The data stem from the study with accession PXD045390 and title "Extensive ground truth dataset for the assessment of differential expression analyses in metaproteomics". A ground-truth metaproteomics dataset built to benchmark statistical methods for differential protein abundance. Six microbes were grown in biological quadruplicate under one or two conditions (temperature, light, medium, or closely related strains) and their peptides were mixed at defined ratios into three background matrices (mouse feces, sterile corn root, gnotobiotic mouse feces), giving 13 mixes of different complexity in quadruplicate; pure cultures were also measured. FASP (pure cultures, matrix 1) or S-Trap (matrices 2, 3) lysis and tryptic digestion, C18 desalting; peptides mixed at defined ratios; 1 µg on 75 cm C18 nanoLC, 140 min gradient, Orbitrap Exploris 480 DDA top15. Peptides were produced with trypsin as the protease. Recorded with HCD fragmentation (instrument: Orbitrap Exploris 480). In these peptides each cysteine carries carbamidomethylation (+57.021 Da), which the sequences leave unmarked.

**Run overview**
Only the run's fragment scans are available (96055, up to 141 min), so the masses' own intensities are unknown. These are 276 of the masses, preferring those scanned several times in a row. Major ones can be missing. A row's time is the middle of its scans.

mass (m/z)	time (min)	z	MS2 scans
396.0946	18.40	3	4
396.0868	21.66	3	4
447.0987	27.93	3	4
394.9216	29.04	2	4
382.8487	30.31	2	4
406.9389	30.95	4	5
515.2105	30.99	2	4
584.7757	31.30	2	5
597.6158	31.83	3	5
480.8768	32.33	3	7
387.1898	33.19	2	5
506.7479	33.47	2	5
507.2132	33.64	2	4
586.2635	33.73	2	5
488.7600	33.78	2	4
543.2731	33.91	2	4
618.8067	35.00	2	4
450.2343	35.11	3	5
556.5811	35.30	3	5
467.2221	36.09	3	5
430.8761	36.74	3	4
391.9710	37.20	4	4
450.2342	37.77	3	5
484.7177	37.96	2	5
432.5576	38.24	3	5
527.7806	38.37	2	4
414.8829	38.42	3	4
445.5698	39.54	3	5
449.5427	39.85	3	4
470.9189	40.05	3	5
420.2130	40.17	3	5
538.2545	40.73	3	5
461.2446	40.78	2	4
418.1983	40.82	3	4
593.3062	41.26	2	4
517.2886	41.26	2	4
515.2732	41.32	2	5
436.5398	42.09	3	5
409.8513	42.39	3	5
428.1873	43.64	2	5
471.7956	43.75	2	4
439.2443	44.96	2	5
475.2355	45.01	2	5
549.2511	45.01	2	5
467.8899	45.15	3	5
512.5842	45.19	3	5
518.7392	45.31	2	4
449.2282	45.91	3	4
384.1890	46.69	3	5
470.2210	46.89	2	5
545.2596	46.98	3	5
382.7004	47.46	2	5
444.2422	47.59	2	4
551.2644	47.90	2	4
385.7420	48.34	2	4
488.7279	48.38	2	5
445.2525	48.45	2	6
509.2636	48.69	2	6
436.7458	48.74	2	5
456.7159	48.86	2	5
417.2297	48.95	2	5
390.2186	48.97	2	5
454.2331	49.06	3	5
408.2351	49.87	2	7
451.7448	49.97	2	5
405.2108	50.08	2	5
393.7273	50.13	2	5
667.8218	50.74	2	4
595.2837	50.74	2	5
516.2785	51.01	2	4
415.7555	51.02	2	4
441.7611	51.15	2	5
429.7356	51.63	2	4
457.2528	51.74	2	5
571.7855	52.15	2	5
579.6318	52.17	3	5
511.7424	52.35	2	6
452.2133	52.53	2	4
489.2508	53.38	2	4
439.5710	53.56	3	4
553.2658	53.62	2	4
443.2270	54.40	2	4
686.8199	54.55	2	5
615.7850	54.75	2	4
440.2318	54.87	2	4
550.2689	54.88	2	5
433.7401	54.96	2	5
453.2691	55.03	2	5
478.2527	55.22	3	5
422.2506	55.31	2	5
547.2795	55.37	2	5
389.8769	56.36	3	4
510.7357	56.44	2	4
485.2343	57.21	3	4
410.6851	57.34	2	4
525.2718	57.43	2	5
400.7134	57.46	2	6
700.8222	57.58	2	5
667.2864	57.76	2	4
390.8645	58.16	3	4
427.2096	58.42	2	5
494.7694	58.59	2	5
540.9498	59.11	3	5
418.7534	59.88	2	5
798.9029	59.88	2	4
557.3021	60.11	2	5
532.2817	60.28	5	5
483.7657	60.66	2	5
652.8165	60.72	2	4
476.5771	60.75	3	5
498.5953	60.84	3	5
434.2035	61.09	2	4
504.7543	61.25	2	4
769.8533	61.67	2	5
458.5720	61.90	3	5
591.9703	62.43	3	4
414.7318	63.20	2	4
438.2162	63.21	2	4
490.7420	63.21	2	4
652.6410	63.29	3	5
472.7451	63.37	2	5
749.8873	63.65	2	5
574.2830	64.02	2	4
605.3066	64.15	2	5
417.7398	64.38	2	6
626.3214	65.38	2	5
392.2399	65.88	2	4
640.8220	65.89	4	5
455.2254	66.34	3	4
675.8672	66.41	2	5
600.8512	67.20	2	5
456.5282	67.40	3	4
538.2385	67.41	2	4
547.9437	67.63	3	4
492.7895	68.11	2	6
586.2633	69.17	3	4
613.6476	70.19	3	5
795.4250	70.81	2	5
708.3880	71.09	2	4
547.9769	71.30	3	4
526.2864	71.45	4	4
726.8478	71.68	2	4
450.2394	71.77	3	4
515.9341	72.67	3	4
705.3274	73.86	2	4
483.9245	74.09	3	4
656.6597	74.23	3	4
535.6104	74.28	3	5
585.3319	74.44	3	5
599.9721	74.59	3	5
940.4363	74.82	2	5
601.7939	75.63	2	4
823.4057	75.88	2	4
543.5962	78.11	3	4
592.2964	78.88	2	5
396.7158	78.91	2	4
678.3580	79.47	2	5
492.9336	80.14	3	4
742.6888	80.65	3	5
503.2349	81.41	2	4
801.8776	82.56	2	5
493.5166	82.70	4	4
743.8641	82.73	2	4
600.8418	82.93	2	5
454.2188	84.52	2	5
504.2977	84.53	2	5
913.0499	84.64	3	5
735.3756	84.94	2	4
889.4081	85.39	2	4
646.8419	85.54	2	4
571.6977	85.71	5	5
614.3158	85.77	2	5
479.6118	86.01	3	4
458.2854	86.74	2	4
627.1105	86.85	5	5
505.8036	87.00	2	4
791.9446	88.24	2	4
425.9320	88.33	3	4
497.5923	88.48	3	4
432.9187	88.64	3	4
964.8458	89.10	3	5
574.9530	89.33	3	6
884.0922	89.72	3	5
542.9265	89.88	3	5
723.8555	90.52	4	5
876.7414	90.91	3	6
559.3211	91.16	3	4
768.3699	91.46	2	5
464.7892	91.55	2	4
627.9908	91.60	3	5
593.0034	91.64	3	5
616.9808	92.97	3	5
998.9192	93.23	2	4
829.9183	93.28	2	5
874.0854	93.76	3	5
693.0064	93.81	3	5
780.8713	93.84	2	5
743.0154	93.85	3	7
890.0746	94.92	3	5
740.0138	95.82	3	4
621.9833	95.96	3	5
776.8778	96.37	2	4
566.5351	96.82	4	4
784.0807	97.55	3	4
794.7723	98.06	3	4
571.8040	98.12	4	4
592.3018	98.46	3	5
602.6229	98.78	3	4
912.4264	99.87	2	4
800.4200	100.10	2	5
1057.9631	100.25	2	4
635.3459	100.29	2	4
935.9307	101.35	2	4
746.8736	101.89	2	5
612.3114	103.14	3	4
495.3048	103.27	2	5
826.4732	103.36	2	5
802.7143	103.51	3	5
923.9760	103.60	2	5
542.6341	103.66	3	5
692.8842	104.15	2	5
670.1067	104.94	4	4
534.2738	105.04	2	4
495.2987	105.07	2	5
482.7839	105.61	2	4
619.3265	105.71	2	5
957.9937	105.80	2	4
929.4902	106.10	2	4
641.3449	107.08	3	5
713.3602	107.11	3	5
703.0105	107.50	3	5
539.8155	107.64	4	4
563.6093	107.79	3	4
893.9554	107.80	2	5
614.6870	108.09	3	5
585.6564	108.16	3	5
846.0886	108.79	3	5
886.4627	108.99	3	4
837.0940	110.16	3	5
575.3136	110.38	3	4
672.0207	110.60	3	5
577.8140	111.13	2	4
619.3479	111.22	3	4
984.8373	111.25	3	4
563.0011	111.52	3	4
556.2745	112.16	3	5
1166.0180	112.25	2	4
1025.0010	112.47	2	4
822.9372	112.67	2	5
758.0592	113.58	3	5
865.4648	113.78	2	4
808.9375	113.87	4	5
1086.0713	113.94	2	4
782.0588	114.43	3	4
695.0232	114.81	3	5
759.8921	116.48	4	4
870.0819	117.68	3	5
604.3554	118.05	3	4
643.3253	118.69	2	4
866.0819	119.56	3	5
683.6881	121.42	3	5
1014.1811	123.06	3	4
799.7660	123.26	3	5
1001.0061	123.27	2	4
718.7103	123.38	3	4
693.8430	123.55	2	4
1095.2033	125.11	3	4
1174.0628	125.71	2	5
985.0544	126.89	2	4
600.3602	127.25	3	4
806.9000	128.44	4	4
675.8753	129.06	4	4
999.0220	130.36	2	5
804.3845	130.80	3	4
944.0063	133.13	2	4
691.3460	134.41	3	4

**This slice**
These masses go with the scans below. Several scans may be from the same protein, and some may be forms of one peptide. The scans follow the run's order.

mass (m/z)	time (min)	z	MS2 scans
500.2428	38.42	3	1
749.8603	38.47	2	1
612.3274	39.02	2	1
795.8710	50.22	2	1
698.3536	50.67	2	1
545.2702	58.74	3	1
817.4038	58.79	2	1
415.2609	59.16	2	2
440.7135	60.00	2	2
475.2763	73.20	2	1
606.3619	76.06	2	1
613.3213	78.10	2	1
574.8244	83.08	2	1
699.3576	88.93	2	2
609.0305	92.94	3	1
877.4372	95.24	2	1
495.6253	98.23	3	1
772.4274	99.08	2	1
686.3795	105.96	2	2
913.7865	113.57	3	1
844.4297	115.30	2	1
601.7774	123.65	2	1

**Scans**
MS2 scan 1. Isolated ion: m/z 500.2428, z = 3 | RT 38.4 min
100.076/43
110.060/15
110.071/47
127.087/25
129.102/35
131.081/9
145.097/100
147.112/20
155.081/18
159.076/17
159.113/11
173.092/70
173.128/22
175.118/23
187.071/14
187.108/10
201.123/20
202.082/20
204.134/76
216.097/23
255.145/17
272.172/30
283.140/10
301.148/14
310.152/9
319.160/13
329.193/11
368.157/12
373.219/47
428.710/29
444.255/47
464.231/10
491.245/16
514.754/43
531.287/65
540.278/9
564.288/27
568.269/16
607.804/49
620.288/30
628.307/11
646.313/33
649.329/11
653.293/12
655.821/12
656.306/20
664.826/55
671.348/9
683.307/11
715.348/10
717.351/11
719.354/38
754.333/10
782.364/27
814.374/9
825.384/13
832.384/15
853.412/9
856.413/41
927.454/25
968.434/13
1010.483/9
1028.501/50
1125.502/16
Proposed sequence: VTEHTVDADSATPR
Confidence: 0.99
Peak annotations: y1 (175.118), y2 (272.172), y3 (373.219), y4 (444.255), y5 (531.287), y6 (646.313), y7 (717.351), y8 (832.384), b2 (201.123), b5 (568.269), b7 (782.364), b8 (853.412), b9 (968.434), y2-NH3 (255.145), y6-H2O (628.307), y8-H2O (814.374), b6-H2O (649.329), a2 (173.128), a5 (540.278), TEH internal (368.157), immonium H (110.071)

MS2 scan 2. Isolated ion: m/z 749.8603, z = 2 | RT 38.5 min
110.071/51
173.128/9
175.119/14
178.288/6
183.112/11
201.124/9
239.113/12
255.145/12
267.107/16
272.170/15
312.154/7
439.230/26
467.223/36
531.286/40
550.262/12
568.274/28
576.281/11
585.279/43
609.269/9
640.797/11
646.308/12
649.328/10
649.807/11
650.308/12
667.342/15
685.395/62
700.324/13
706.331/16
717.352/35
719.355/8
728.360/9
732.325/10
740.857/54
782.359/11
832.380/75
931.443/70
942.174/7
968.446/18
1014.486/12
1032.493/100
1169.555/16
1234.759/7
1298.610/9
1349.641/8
Same neutral mass as scan 1, in a different charge state and at about the same time. Recurring here: scan 1's b7, b9, y1, y2, y5, y6, y7 and y8.
Proposed sequence: VTEHTVDADSATPR
Confidence: 0.99
Peak annotations: y1 (175.119), y2 (272.170), y5 (531.286), y6 (646.308), y7 (717.352), y8 (832.380), y9 (931.443), y10 (1032.493), y11 (1169.555), y11^2 (585.279), y12 (1298.610), y12^2 (649.807), y13^2 (700.324), b2 (201.124), b4 (467.223), b5 (568.274), b6 (667.342), b7 (782.359), b9 (968.446), y2-NH3 (255.145), y10-H2O (1014.486), y11-H2O^2 (576.281), y12-H2O^2 (640.797), b2-H2O (183.112), b3-H2O (312.154), b5-H2O (550.262), b6-H2O (649.328), a2 (173.128), a4 (439.230), p-H2O^2 (740.857), HT internal (239.113), EH internal (267.107), immonium H (110.071), y12^2 isotope (650.308)

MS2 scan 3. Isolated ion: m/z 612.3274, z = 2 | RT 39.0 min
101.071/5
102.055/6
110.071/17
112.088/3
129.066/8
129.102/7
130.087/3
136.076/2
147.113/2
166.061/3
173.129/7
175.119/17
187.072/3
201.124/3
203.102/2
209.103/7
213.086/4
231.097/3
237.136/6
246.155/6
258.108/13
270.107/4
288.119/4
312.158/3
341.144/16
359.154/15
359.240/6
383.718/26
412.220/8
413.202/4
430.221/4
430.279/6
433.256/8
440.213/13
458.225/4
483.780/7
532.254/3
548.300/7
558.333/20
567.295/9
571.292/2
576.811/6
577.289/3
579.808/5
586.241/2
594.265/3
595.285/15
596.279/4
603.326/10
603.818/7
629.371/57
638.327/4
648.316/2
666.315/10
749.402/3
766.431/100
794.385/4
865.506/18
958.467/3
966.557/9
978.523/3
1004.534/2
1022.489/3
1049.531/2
Proposed sequence: AGETVHAQALAR
Confidence: 0.99
Peak annotations: y1 (175.119), y2 (246.155), y3 (359.240), y4 (430.279), y5 (558.333), y6 (629.371), y7 (766.431), y7^2 (383.718), y8 (865.506), y8^2 (433.256), y9 (966.557), y9^2 (483.780), y10^2 (548.300), y11^2 (576.811), b2 (129.066), b3 (258.108), b4 (359.154), b5 (458.225), b6 (595.285), b7 (666.315), b8 (794.385), b11 (1049.531), y7-NH3 (749.402), b4-H2O (341.144), b5-H2O (440.213), b7-H2O (648.316), a2 (101.071), a7 (638.327), p-H2O^2 (603.326), p-NH3^2 (603.818), TV-CO internal (173.129), GE internal (187.072), TV internal (201.124), ET-CO internal (203.102), HA internal (209.103), ET-H2O internal (213.086), ET internal (231.097), VH internal (237.136), GET-H2O internal (270.107), GET internal (288.119), immonium E (102.055), immonium H (110.071), immonium R-NH3 (112.088)

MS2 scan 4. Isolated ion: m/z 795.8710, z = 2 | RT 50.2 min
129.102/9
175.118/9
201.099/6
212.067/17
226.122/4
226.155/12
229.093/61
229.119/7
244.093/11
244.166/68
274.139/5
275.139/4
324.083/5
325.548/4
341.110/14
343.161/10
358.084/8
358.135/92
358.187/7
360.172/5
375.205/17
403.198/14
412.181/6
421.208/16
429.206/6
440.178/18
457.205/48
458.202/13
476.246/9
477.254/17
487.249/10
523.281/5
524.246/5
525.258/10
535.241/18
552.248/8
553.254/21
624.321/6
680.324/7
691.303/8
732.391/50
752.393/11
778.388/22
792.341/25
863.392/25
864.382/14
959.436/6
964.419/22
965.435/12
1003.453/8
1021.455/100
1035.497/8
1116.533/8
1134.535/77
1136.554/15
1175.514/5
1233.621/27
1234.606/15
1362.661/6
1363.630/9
Proposed sequence: NNEVLGTATTDENGR
Confidence: 0.99
Peak annotations: y1 (175.118), y6 (691.303), y7 (792.341), y8 (863.392), y9 (964.419), y10 (1021.455), y11 (1134.535), y12 (1233.621), y13 (1362.661), b2 (229.093), b3 (358.135), b4 (457.205), b11 (1116.533), y4-NH3 (458.202), y10-H2O (1003.453), b2-NH3 (212.067), b3-NH3 (341.110), b4-NH3 (440.178), b5-NH3 (553.254), a2 (201.099), a4 (429.206), EV internal (229.119), NE internal (244.093), TAT internal (274.139), NEV internal (343.161)

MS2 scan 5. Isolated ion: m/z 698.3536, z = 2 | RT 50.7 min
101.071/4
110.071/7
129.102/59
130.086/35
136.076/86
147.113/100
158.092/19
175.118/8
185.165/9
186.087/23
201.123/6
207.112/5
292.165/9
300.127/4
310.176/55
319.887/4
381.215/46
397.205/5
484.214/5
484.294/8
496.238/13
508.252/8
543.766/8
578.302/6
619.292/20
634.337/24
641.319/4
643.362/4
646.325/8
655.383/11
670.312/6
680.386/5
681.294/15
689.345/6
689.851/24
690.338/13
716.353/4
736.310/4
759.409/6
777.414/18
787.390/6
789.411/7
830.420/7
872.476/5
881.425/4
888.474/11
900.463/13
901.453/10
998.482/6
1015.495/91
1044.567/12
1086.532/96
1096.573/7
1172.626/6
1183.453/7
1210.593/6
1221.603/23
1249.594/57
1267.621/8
Proposed sequence: NANYRPALDAYK
Confidence: 0.99
Peak annotations: y1 (147.113), y2 (310.176), y3 (381.215), y4 (496.238), y7 (777.414), y9 (1096.573), b2 (186.087), b3 (300.127), b5 (619.292), b6 (716.353), b7 (787.390), b8 (900.463), b9 (1015.495), b9^2 (508.252), b10 (1086.532), b10^2 (543.766), b11 (1249.594), y1-H2O (129.102), y1-NH3 (130.086), y2-H2O (292.165), y7-H2O (759.409), b9-NH3 (998.482), a2 (158.092), a8 (872.476), a11 (1221.603), p-H2O^2 (689.345), p-NH3^2 (689.851), PALD internal (397.205), immonium Y (136.076)

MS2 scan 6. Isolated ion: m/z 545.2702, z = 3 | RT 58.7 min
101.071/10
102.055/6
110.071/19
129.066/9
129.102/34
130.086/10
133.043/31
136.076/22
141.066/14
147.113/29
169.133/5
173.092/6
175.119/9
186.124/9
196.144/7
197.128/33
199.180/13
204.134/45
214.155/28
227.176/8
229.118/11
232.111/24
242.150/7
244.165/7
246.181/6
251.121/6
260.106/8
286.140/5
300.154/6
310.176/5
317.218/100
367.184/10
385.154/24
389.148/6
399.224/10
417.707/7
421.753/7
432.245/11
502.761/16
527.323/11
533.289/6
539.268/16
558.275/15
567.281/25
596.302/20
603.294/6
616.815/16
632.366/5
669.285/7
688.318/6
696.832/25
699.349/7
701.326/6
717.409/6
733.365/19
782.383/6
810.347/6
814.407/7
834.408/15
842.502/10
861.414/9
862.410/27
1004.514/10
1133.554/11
Proposed sequence: QICVEGLTHGQTYK
Confidence: 0.99
Peak annotations: y1 (147.113), y2 (310.176), y5 (596.302), y6 (733.365), y6^2 (367.184), y7 (834.408), y7^2 (417.707), y9 (1004.514), y9^2 (502.761), y10 (1133.554), y10^2 (567.281), y11^2 (616.815), y12^2 (696.832), b2 (242.150), y1-H2O (129.102), y1-NH3 (130.086), y10-H2O^2 (558.275), y12-NH3^2 (688.318), b3-NH3 (385.154), b7-H2O (782.383), b11-H2O^2 (603.294), a1 (101.071), a2 (214.155), p-H2O^3 (539.268), VE internal (229.118), CV-CO internal (232.111), CV internal (260.106), VEG internal (286.140), EGL internal (300.154), CVE internal (389.148), VEGL internal (399.224), immonium E (102.055), immonium H (110.071), immonium C(cam) (133.043), immonium Y (136.076)

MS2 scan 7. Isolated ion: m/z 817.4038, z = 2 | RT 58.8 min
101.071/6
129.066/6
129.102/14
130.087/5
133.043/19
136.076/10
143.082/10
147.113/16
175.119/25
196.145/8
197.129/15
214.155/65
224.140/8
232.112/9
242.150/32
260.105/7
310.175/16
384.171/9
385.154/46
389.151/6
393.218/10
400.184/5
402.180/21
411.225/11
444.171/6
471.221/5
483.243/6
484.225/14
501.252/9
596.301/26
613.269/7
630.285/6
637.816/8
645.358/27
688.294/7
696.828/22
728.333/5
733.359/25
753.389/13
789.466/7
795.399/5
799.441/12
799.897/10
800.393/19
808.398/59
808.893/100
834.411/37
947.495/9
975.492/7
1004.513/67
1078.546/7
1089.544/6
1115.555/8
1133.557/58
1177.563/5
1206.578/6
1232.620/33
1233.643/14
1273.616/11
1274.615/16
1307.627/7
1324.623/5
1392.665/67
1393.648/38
The same neutral mass as scan 6, at another charge and at about the same time. Recurring here: that scan's y1, y2, y5, y6, y7, y9, y10 and y12^2.
Proposed sequence: QICVEGLTHGQTYK
Confidence: 0.99
Peak annotations: y1 (147.113), y2 (310.175), y3 (411.225), y5 (596.301), y6 (733.359), y7 (834.411), y8 (947.495), y9 (1004.513), y10 (1133.557), y11 (1232.620), y12 (1392.665), y12^2 (696.828), y13^2 (753.389), b2 (242.150), b3 (402.180), b4 (501.252), b5 (630.285), b7 (800.393), b12 (1324.623), y1-H2O (129.102), y1-NH3 (130.087), y3-H2O (393.218), y10-H2O (1115.555), b2-H2O (224.140), b3-H2O (384.171), b3-NH3 (385.154), b4-H2O (483.243), b4-NH3 (484.225), b5-NH3 (613.269), b11-NH3 (1206.578), b12-NH3 (1307.627), a1 (101.071), a2 (214.155), p-H2O^2 (808.398), p-NH3^2 (808.893), CV-CO internal (232.112), CV internal (260.105), CVE internal (389.151), immonium C(cam) (133.043), immonium Y (136.076)

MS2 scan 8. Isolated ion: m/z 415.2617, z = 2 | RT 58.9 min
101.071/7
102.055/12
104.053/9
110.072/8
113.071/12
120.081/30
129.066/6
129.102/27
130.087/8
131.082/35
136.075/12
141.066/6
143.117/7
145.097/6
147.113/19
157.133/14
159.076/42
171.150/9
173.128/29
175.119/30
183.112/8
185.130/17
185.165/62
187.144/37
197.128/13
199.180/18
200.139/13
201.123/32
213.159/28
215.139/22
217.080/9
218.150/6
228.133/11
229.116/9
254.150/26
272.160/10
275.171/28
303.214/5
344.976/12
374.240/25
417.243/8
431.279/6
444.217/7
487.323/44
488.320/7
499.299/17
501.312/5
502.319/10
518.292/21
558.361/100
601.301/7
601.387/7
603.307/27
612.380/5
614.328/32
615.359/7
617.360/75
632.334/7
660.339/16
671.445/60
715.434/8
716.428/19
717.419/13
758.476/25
Proposed sequence: ASLALVGAK
Confidence: 0.99
Peak annotations: y1 (147.113), y2 (218.150), y3 (275.171), y4 (374.240), y5 (487.323), y6 (558.361), y7 (671.445), y8 (758.476), b2 (159.076), b3 (272.160), y1-H2O (129.102), y1-NH3 (130.087), y2-H2O (200.139), y2-NH3 (201.123), b2-H2O (141.066), b3-H2O (254.150), a2 (131.082), VGA internal (228.133)

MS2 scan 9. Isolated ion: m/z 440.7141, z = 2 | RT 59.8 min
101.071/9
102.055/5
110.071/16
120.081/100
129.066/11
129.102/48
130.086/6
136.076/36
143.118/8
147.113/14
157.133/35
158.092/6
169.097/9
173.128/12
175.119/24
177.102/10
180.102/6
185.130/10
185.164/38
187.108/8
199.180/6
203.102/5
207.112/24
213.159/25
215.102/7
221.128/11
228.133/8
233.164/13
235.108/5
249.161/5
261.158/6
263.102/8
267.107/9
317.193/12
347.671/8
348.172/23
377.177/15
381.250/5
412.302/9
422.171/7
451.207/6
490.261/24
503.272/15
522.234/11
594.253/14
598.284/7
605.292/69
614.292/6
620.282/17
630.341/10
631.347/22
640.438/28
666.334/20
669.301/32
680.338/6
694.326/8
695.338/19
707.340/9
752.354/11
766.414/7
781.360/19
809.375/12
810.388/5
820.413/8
Proposed sequence: AGFDLSDR
Confidence: 0.80
Could also be: AGFDISDR (confidence 0.20)
Peak annotations (top candidate): y1 (175.119), y3 (377.177), y4 (490.261), y5 (605.292), y6 (752.354), y7 (809.375), b2 (129.066), y1-NH3 (158.092), a2 (101.071), immonium F (120.081)
Apparently also in the isolation window: SFEHLITACDK (3+, m/z 440.88): y1 (147.113), b2 (235.108), y3 (422.171), y5 (594.253), b5 (614.292), y6 (707.340)

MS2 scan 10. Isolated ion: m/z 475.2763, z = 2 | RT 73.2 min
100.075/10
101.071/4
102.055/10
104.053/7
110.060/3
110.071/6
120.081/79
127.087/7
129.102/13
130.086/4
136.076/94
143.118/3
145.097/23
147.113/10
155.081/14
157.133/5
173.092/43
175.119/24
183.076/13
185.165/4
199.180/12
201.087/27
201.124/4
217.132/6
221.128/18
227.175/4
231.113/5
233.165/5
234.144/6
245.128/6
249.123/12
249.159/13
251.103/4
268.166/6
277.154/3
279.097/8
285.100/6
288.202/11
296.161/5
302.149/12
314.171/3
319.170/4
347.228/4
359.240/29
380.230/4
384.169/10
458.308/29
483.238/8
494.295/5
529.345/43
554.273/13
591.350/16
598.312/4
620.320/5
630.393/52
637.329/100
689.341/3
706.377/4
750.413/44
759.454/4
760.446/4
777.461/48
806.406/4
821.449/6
Proposed sequence: ATFTAGLIR
Confidence: 0.99
Peak annotations: y1 (175.119), y2 (288.202), y4 (458.308), y5 (529.345), y6 (630.393), y7 (777.461), b2 (173.092), y7-H2O (759.454), y7-H2O^2 (380.230), b2-H2O (155.081), b3-H2O (302.149), a2 (145.097), immonium F (120.081)
Apparently also in the isolation window: M[+15.9949]HVVAYDPFLSK (3+, m/z 474.91): y1 (147.113), y2 (234.144), b2 (285.100), y3 (347.228), b3 (384.169), b4 (483.238), y4 (494.295), b5 (554.273), y5 (591.350), y6 (706.377)

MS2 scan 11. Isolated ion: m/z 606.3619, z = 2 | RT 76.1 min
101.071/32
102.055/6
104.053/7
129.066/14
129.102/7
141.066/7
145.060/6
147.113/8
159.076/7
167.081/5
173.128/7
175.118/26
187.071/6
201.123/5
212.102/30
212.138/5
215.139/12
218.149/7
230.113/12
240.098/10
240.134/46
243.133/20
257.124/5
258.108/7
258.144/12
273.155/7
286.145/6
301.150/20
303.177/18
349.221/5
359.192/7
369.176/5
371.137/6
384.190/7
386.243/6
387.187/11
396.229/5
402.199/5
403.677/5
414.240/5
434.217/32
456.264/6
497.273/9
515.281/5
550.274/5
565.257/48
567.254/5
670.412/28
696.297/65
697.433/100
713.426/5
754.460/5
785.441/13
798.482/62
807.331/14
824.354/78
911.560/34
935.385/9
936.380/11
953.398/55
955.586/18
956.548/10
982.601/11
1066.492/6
Proposed sequence: GTAALTPAVIAAR
Confidence: 0.99
Peak annotations: y1 (175.118), y7 (697.433), y7^2 (349.221), y8 (798.482), y9 (911.560), y10 (982.601), b2 (159.076), b3 (230.113), b4 (301.150), b6 (515.281), b2-H2O (141.066), b3-H2O (212.102), b6-H2O (497.273), a4 (273.155)
Apparently also in the isolation window: GSLEQMMMQR (2+, m/z 605.77): b2 (145.060), b3 (258.144), y2 (303.177), b4 (387.187), y3 (434.217), y4 (565.257), y5 (696.297), y6 (824.354), y7 (953.398)

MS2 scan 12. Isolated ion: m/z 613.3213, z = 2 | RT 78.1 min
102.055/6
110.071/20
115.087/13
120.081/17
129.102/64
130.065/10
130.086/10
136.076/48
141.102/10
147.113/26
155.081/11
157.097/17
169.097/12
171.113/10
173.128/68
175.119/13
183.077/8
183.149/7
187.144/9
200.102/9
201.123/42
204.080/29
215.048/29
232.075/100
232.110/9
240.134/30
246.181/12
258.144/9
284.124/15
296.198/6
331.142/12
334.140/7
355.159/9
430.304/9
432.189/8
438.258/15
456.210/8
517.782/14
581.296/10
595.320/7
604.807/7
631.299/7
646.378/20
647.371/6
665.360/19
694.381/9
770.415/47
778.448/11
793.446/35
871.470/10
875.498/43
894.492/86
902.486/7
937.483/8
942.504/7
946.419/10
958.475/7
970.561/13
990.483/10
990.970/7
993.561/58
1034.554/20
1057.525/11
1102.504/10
Proposed sequence: ACVTFSEALVK with an M+1 precursor
Confidence: 0.99
Peak annotations: y1 (147.113), y2 (246.181), y4 (430.304), y6 (646.378), y7 (793.446), y8 (894.492), y9 (993.561), b2 (232.075), b3 (331.142), b4 (432.189), y1-H2O (129.102), y1-NH3 (130.086), a2 (204.080), immonium E (102.055), immonium F (120.081)

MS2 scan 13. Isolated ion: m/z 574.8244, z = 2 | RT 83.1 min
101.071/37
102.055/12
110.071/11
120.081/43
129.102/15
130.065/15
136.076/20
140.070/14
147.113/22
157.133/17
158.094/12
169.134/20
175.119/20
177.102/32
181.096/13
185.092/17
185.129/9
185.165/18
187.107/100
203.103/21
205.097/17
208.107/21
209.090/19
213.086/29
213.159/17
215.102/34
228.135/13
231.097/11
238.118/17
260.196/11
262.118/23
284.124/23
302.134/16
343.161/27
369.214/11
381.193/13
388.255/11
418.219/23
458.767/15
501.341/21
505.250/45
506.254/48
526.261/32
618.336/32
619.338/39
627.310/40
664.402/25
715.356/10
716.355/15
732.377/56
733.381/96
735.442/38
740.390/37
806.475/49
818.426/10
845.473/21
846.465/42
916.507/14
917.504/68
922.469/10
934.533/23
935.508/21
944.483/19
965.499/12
Proposed sequence: DVQAAYLQLK
Confidence: 0.90
Peak annotations: y1 (147.113), y2 (260.196), y3 (388.255), y4 (501.341), y5 (664.402), y6 (735.442), y7 (806.475), y8 (934.533), b2 (215.102), b3 (343.161), y1-H2O (129.102), y8-NH3 (917.504), a2 (187.107), immonium Q (101.071), immonium Y (136.076)
Apparently also in the isolation window: ETALNLSGWR (2+, m/z 573.80): y1 (175.119), b2 (231.097), b3 (302.134), y3 (418.219), y4 (505.250), y5 (618.336), y6 (732.377)

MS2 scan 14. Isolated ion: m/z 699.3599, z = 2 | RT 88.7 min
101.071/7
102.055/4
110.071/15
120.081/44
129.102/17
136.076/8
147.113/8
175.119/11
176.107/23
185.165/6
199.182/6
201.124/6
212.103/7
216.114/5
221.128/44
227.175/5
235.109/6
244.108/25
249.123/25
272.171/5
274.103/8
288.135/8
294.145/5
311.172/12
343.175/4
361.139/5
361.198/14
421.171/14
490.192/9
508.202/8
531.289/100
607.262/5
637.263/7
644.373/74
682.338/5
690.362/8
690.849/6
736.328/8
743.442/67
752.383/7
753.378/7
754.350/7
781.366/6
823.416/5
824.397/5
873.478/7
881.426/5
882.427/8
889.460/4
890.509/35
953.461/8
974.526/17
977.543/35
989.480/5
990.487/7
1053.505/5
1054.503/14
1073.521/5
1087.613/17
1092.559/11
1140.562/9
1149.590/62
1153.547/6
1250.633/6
Proposed sequence: FTGDSFVLPSTAR
Confidence: 0.99
Peak annotations: y1 (175.119), y5 (531.289), y6 (644.373), y7 (743.442), y8 (890.509), y9 (977.543), y10 (1092.559), y11 (1149.590), y12 (1250.633), b2 (249.123), b4 (421.171), b5 (508.202), y8-NH3 (873.478), b3-H2O (288.135), b5-H2O (490.192), b6-H2O (637.263), b7-H2O (736.328), a2 (221.128), p-NH3^2 (690.849), SF internal (235.109), TGD internal (274.103), immonium F (120.081)

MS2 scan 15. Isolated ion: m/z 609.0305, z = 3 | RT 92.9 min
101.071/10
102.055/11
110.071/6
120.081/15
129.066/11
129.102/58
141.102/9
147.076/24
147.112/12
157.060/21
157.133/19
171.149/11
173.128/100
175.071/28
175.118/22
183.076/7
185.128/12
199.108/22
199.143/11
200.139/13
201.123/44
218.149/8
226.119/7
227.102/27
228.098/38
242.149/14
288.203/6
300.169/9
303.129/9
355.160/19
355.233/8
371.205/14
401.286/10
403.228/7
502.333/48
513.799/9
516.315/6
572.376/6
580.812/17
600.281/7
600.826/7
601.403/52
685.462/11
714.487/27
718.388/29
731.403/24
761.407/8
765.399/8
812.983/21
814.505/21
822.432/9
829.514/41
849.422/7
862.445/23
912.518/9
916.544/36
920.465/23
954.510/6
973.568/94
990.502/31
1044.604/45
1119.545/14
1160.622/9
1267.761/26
Proposed sequence: SLASAKPISGVELQLLAK
Confidence: 0.90
Peak annotations: y1 (147.112), y2 (218.149), y5 (572.376), y6 (685.462), y7 (814.505), y12 (1267.761), y16^2 (812.983), b2 (201.123), b10 (912.518), y1-H2O (129.102), y2-H2O (200.139), a2 (173.128), immonium Q (101.071), immonium E (102.055)
Apparently also in the isolation window: SSAGSDLVTLLR (2+, m/z 609.84): b2 (175.071), y1 (175.118), y2 (288.203), b4 (303.129), y3 (401.286), y4 (502.333), y5 (601.403), y6 (714.487), y7 (829.514), y8 (916.544), y9 (973.568), y10 (1044.604)

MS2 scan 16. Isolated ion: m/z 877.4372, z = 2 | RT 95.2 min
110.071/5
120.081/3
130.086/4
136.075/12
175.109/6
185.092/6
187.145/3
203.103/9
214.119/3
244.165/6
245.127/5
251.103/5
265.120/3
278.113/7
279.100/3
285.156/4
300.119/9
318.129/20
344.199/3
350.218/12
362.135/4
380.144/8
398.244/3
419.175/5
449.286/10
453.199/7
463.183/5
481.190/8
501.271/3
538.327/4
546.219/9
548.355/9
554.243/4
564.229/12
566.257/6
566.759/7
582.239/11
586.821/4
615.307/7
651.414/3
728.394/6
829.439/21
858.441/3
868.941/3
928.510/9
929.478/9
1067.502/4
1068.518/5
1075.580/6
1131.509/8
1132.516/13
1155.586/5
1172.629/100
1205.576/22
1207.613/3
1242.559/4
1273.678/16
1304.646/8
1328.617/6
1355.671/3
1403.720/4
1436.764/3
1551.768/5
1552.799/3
Proposed sequence: TTDYTPFVTLNGEAPK
Confidence: 0.99
Peak annotations: y2 (244.165), y5 (501.271), y6 (615.307), y7 (728.394), y8 (829.439), y9 (928.510), y10 (1075.580), y11 (1172.629), y11^2 (586.821), y12 (1273.678), y14 (1551.768), b2 (203.103), b3 (318.129), b4 (481.190), b5 (582.239), y1-NH3 (130.086), b2-H2O (185.092), b3-H2O (300.119), b4-H2O (463.183), b5-H2O (564.229), a2 (175.109), a4 (453.199), a5 (554.243), PF internal (245.127), YT internal (265.120), LNG internal (285.156), PFV internal (344.199), TDY-H2O internal (362.135), TDY internal (380.144), immonium F (120.081), immonium Y (136.075)

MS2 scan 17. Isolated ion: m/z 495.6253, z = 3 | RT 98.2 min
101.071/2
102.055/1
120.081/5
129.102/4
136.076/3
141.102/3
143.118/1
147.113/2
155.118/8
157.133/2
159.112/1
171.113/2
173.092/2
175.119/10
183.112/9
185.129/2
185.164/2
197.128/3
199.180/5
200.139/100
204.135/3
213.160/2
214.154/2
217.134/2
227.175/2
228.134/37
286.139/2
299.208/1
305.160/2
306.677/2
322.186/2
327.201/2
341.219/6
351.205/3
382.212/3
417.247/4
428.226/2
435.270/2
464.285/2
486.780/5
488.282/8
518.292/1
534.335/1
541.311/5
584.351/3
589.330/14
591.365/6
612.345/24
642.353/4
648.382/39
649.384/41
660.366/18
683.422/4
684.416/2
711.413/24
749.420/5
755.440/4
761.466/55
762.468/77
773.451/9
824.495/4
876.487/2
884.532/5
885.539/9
Proposed sequence: RAEALAVLATALER with an M+1 precursor
Confidence: 0.99
Peak annotations: y1 (175.119), y3 (417.247), y4 (488.282), y5 (589.330), y6 (660.366), y7 (773.451), b4 (428.226), b5 (541.311), b6 (612.345), b6^2 (306.677), b7 (711.413), b8 (824.495), y6-H2O (642.353), y7-H2O (755.440), a6 (584.351), a7 (683.422), immonium E (102.055)

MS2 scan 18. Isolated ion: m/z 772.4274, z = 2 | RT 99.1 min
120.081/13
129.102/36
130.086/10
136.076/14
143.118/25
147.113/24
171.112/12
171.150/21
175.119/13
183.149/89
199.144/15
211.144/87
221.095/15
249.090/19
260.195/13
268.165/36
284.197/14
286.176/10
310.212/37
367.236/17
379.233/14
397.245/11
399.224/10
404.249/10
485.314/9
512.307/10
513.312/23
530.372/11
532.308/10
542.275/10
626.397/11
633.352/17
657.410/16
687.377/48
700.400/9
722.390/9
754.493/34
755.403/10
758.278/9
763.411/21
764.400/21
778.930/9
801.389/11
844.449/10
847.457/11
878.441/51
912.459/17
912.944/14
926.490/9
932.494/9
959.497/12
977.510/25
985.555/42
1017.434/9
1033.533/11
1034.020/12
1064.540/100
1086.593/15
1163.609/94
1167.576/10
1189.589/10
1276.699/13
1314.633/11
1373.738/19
Proposed sequence: GIPIVSVNMTSANLK
Confidence: 0.99
Peak annotations: y1 (147.113), y2 (260.195), y5 (532.308), y6 (633.352), y7 (764.400), y8 (878.441), y9 (977.510), y10 (1064.540), y11 (1163.609), y12 (1276.699), y13 (1373.738), y13^2 (687.377), b2 (171.112), b3 (268.165), y1-H2O (129.102), y1-NH3 (130.086), y9-H2O (959.497), a2 (143.118), IP-CO internal (183.149), IP internal (211.144), VSV internal (286.176), PIV internal (310.212), PIVS internal (397.245)

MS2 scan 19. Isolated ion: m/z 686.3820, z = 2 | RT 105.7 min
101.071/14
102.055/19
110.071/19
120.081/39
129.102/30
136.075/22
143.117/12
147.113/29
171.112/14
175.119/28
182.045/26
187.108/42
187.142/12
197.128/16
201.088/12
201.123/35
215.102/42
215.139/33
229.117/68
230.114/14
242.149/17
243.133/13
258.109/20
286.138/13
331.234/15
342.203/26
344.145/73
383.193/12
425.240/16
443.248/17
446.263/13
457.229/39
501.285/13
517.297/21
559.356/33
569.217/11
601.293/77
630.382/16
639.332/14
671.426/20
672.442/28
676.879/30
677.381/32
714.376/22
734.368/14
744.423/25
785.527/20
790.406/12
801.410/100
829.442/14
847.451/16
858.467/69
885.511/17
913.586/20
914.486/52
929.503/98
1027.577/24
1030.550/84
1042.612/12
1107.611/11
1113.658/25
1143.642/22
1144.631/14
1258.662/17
Proposed sequence: LDLTANNLADALK
Confidence: 0.45
Could also be: IDLTANNLADALK (confidence 0.45)
Peak annotations (top candidate): y1 (147.113), y3 (331.234), y4 (446.263), y5 (517.297), y6 (630.382), y7 (744.423), y8 (858.467), y9 (929.503), y10 (1030.550), y11 (1143.642), y12 (1258.662), b2 (229.117), b3 (342.203), b4 (443.248), y1-H2O (129.102), b4-H2O (425.240), a2 (201.123), ADA internal (258.109)

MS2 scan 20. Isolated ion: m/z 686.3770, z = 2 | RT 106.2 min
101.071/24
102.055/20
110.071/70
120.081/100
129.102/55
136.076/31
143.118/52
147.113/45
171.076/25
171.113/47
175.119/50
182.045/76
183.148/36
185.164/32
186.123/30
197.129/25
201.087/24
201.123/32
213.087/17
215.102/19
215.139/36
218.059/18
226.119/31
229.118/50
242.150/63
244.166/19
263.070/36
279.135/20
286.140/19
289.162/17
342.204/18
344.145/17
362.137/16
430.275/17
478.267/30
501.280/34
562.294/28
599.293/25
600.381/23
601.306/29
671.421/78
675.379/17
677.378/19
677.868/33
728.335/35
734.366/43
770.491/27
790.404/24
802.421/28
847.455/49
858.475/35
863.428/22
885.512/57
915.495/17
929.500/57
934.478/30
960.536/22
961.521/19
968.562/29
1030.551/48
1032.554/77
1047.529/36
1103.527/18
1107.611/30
Proposed sequence: LDLTANNLADALK
Confidence: 0.45
Could also be: IDLTANNLADALK (confidence 0.45)
Peak annotations (top candidate): y1 (147.113), y8 (858.475), y9 (929.500), y10 (1030.551), b2 (229.118), b3 (342.204), y1-H2O (129.102), a2 (201.123), p-H2O^2 (677.378), p-NH3^2 (677.868)

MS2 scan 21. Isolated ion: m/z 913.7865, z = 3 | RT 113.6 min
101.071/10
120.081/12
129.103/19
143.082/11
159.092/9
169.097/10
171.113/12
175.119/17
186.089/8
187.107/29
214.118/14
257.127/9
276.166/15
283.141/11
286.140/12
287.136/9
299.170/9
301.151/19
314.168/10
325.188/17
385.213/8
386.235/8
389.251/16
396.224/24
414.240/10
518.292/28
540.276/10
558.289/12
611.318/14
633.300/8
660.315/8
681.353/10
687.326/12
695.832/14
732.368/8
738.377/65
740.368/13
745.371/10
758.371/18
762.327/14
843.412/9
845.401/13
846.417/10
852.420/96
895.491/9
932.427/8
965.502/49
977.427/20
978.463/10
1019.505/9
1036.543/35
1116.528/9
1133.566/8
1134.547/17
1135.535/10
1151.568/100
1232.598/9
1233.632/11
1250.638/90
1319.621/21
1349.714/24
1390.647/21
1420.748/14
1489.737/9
Proposed sequence: AAASLGSAESSTTGQAVVDALNGYELTR
Confidence: 0.99
Peak annotations: y1 (175.119), y2 (276.166), y3 (389.251), y4 (518.292), y5 (681.353), y6 (738.377), y7 (852.420), y8 (965.502), y9 (1036.543), y10 (1151.568), y11 (1250.638), y12 (1349.714), y13 (1420.748), b2 (143.082), b3 (214.118), b4 (301.151), b5 (414.240), b7 (558.289), b9 (758.371), b10 (845.401), b11 (932.427), b13 (1134.547), b15 (1319.621), b16 (1390.647), b17 (1489.737), y9-NH3 (1019.505), y10-H2O (1133.566), y11-NH3 (1233.632), b4-H2O (283.141), b5-H2O (396.224), b7-H2O (540.276), b8-H2O (611.318), b9-H2O (740.368), b13-H2O (1116.528), LG internal (171.113), GQ internal (186.089), GQA internal (257.127), VDA internal (286.140), TGQ internal (287.136), QAV internal (299.170), immonium Q (101.071)

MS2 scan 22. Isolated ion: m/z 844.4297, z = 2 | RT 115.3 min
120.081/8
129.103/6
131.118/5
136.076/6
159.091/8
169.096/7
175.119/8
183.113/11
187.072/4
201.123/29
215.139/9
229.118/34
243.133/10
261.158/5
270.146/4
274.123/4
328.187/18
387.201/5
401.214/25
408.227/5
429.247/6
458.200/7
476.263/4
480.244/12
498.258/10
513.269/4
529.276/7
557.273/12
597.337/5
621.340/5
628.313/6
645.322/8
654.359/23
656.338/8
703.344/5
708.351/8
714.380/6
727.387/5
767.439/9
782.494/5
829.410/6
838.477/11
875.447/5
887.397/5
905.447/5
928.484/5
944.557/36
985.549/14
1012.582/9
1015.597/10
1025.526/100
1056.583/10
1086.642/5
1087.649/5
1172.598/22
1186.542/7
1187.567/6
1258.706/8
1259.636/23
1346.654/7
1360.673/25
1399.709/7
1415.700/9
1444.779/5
Proposed sequence: DIVTSFPVDEALPER
Confidence: 0.99
Peak annotations: y1 (175.119), y3 (401.214), y6 (714.380), y7 (829.410), y8 (928.484), y9 (1025.526), y9^2 (513.269), y10 (1172.598), y11 (1259.636), y12 (1360.673), b2 (229.118), b3 (328.187), b5-H2O (498.258), b6-H2O (645.322), a2 (201.123), immonium F (120.081)
Apparently also in the isolation window: LEGEGDAAPLLNVFGGK (2+, m/z 843.94): b2 (243.133), y3 (261.158), y4 (408.227), y6 (621.340), y9 (944.557), y10 (1015.597)

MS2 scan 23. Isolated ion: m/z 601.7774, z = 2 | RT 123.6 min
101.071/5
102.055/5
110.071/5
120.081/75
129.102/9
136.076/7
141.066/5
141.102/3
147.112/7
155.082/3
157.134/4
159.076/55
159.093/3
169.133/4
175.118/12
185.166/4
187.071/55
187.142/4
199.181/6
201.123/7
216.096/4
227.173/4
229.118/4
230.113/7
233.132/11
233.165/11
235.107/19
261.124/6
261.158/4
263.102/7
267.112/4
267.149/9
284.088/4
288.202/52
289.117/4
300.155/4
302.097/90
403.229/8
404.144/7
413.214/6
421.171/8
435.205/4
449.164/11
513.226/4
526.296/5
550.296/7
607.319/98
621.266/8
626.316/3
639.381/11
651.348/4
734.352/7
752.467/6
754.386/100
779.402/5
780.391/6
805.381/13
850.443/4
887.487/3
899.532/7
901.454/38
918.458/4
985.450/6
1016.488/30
Proposed sequence: DADFFGFDLR
Confidence: 0.99
Peak annotations: y1 (175.118), y2 (288.202), y3 (403.229), y4 (550.296), y5 (607.319), y6 (754.386), y7 (901.454), y8 (1016.488), b2 (187.071), b3 (302.097), b4 (449.164), b3-H2O (284.088), a2 (159.076), a4 (421.171), DL-CO internal (201.123), DL internal (229.118), DF-CO internal (235.107), DF internal (263.102), immonium F (120.081)
Apparently also in the isolation window: M[+15.9949]IADLEDVFILLHEK (3+, m/z 601.32): y1 (147.112), b2 (261.124), y3 (413.214), y4 (526.296), y5 (639.381), y6 (752.467), y7 (899.532)

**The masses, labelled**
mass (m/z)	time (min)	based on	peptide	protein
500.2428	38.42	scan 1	VTEHTVDADSATPR	Apple domain-containing protein (Q1M724)
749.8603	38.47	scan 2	VTEHTVDADSATPR	Apple domain-containing protein (Q1M724)
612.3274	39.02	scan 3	AGETVHAQALAR	Apple domain-containing protein (Q1M724)
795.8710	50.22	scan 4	NNEVLGTATTDENGR	Apple domain-containing protein (Q1M724)
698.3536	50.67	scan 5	NANYRPALDAYK	Apple domain-containing protein (Q1M724)
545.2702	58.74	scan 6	QICVEGLTHGQTYK	Apple domain-containing protein (Q1M724)
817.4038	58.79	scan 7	QICVEGLTHGQTYK	Apple domain-containing protein (Q1M724)
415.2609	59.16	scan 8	ASLALVGAK	Apple domain-containing protein (Q1M724)
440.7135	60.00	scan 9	AGFDLSDR (I or L uncertain)	Apple domain-containing protein (Q1M724)
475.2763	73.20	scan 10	ATFTAGLIR	Apple domain-containing protein (Q1M724)
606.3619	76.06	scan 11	GTAALTPAVIAAR	Apple domain-containing protein (Q1M724)
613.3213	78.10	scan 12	ACVTFSEALVK with an M+1 precursor	Apple domain-containing protein (Q1M724)
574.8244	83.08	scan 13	DVQAAYLQLK	Apple domain-containing protein (Q1M724)
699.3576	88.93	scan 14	FTGDSFVLPSTAR	Apple domain-containing protein (Q1M724)
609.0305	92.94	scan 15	SLASAKPISGVELQLLAK	Apple domain-containing protein (Q1M724)
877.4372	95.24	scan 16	TTDYTPFVTLNGEAPK	Apple domain-containing protein (Q1M724)
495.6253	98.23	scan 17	RAEALAVLATALER with an M+1 precursor	Apple domain-containing protein (Q1M724)
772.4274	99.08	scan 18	GIPIVSVNMTSANLK	Apple domain-containing protein (Q1M724)
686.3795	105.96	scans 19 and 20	LDLTANNLADALK (I or L uncertain)	Apple domain-containing protein (Q1M724)
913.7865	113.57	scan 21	AAASLGSAESSTTGQAVVDALNGYELTR	Apple domain-containing protein (Q1M724)
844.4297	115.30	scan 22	DIVTSFPVDEALPER	Apple domain-containing protein (Q1M724)
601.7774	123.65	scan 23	DADFFGFDLR	Apple domain-containing protein (Q1M724)

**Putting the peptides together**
- Scans 1, 2, 3, 4, 5, 6, 7, 8, 9, 10, 11, 12, 13, 14, 15, 16, 17, 18, 19, 20, 21, 22 and 23: 20 peptides of Apple domain-containing protein (pRL110013, Q1M724, Rhizobium johnstonii). These scans cover residues 37-46, 153-165, 187-214, 219-263, 270-310, 318-331, 365-377, 379-393, 445-459, 508-562, 576-583 and 607-618 of its 1822 residues.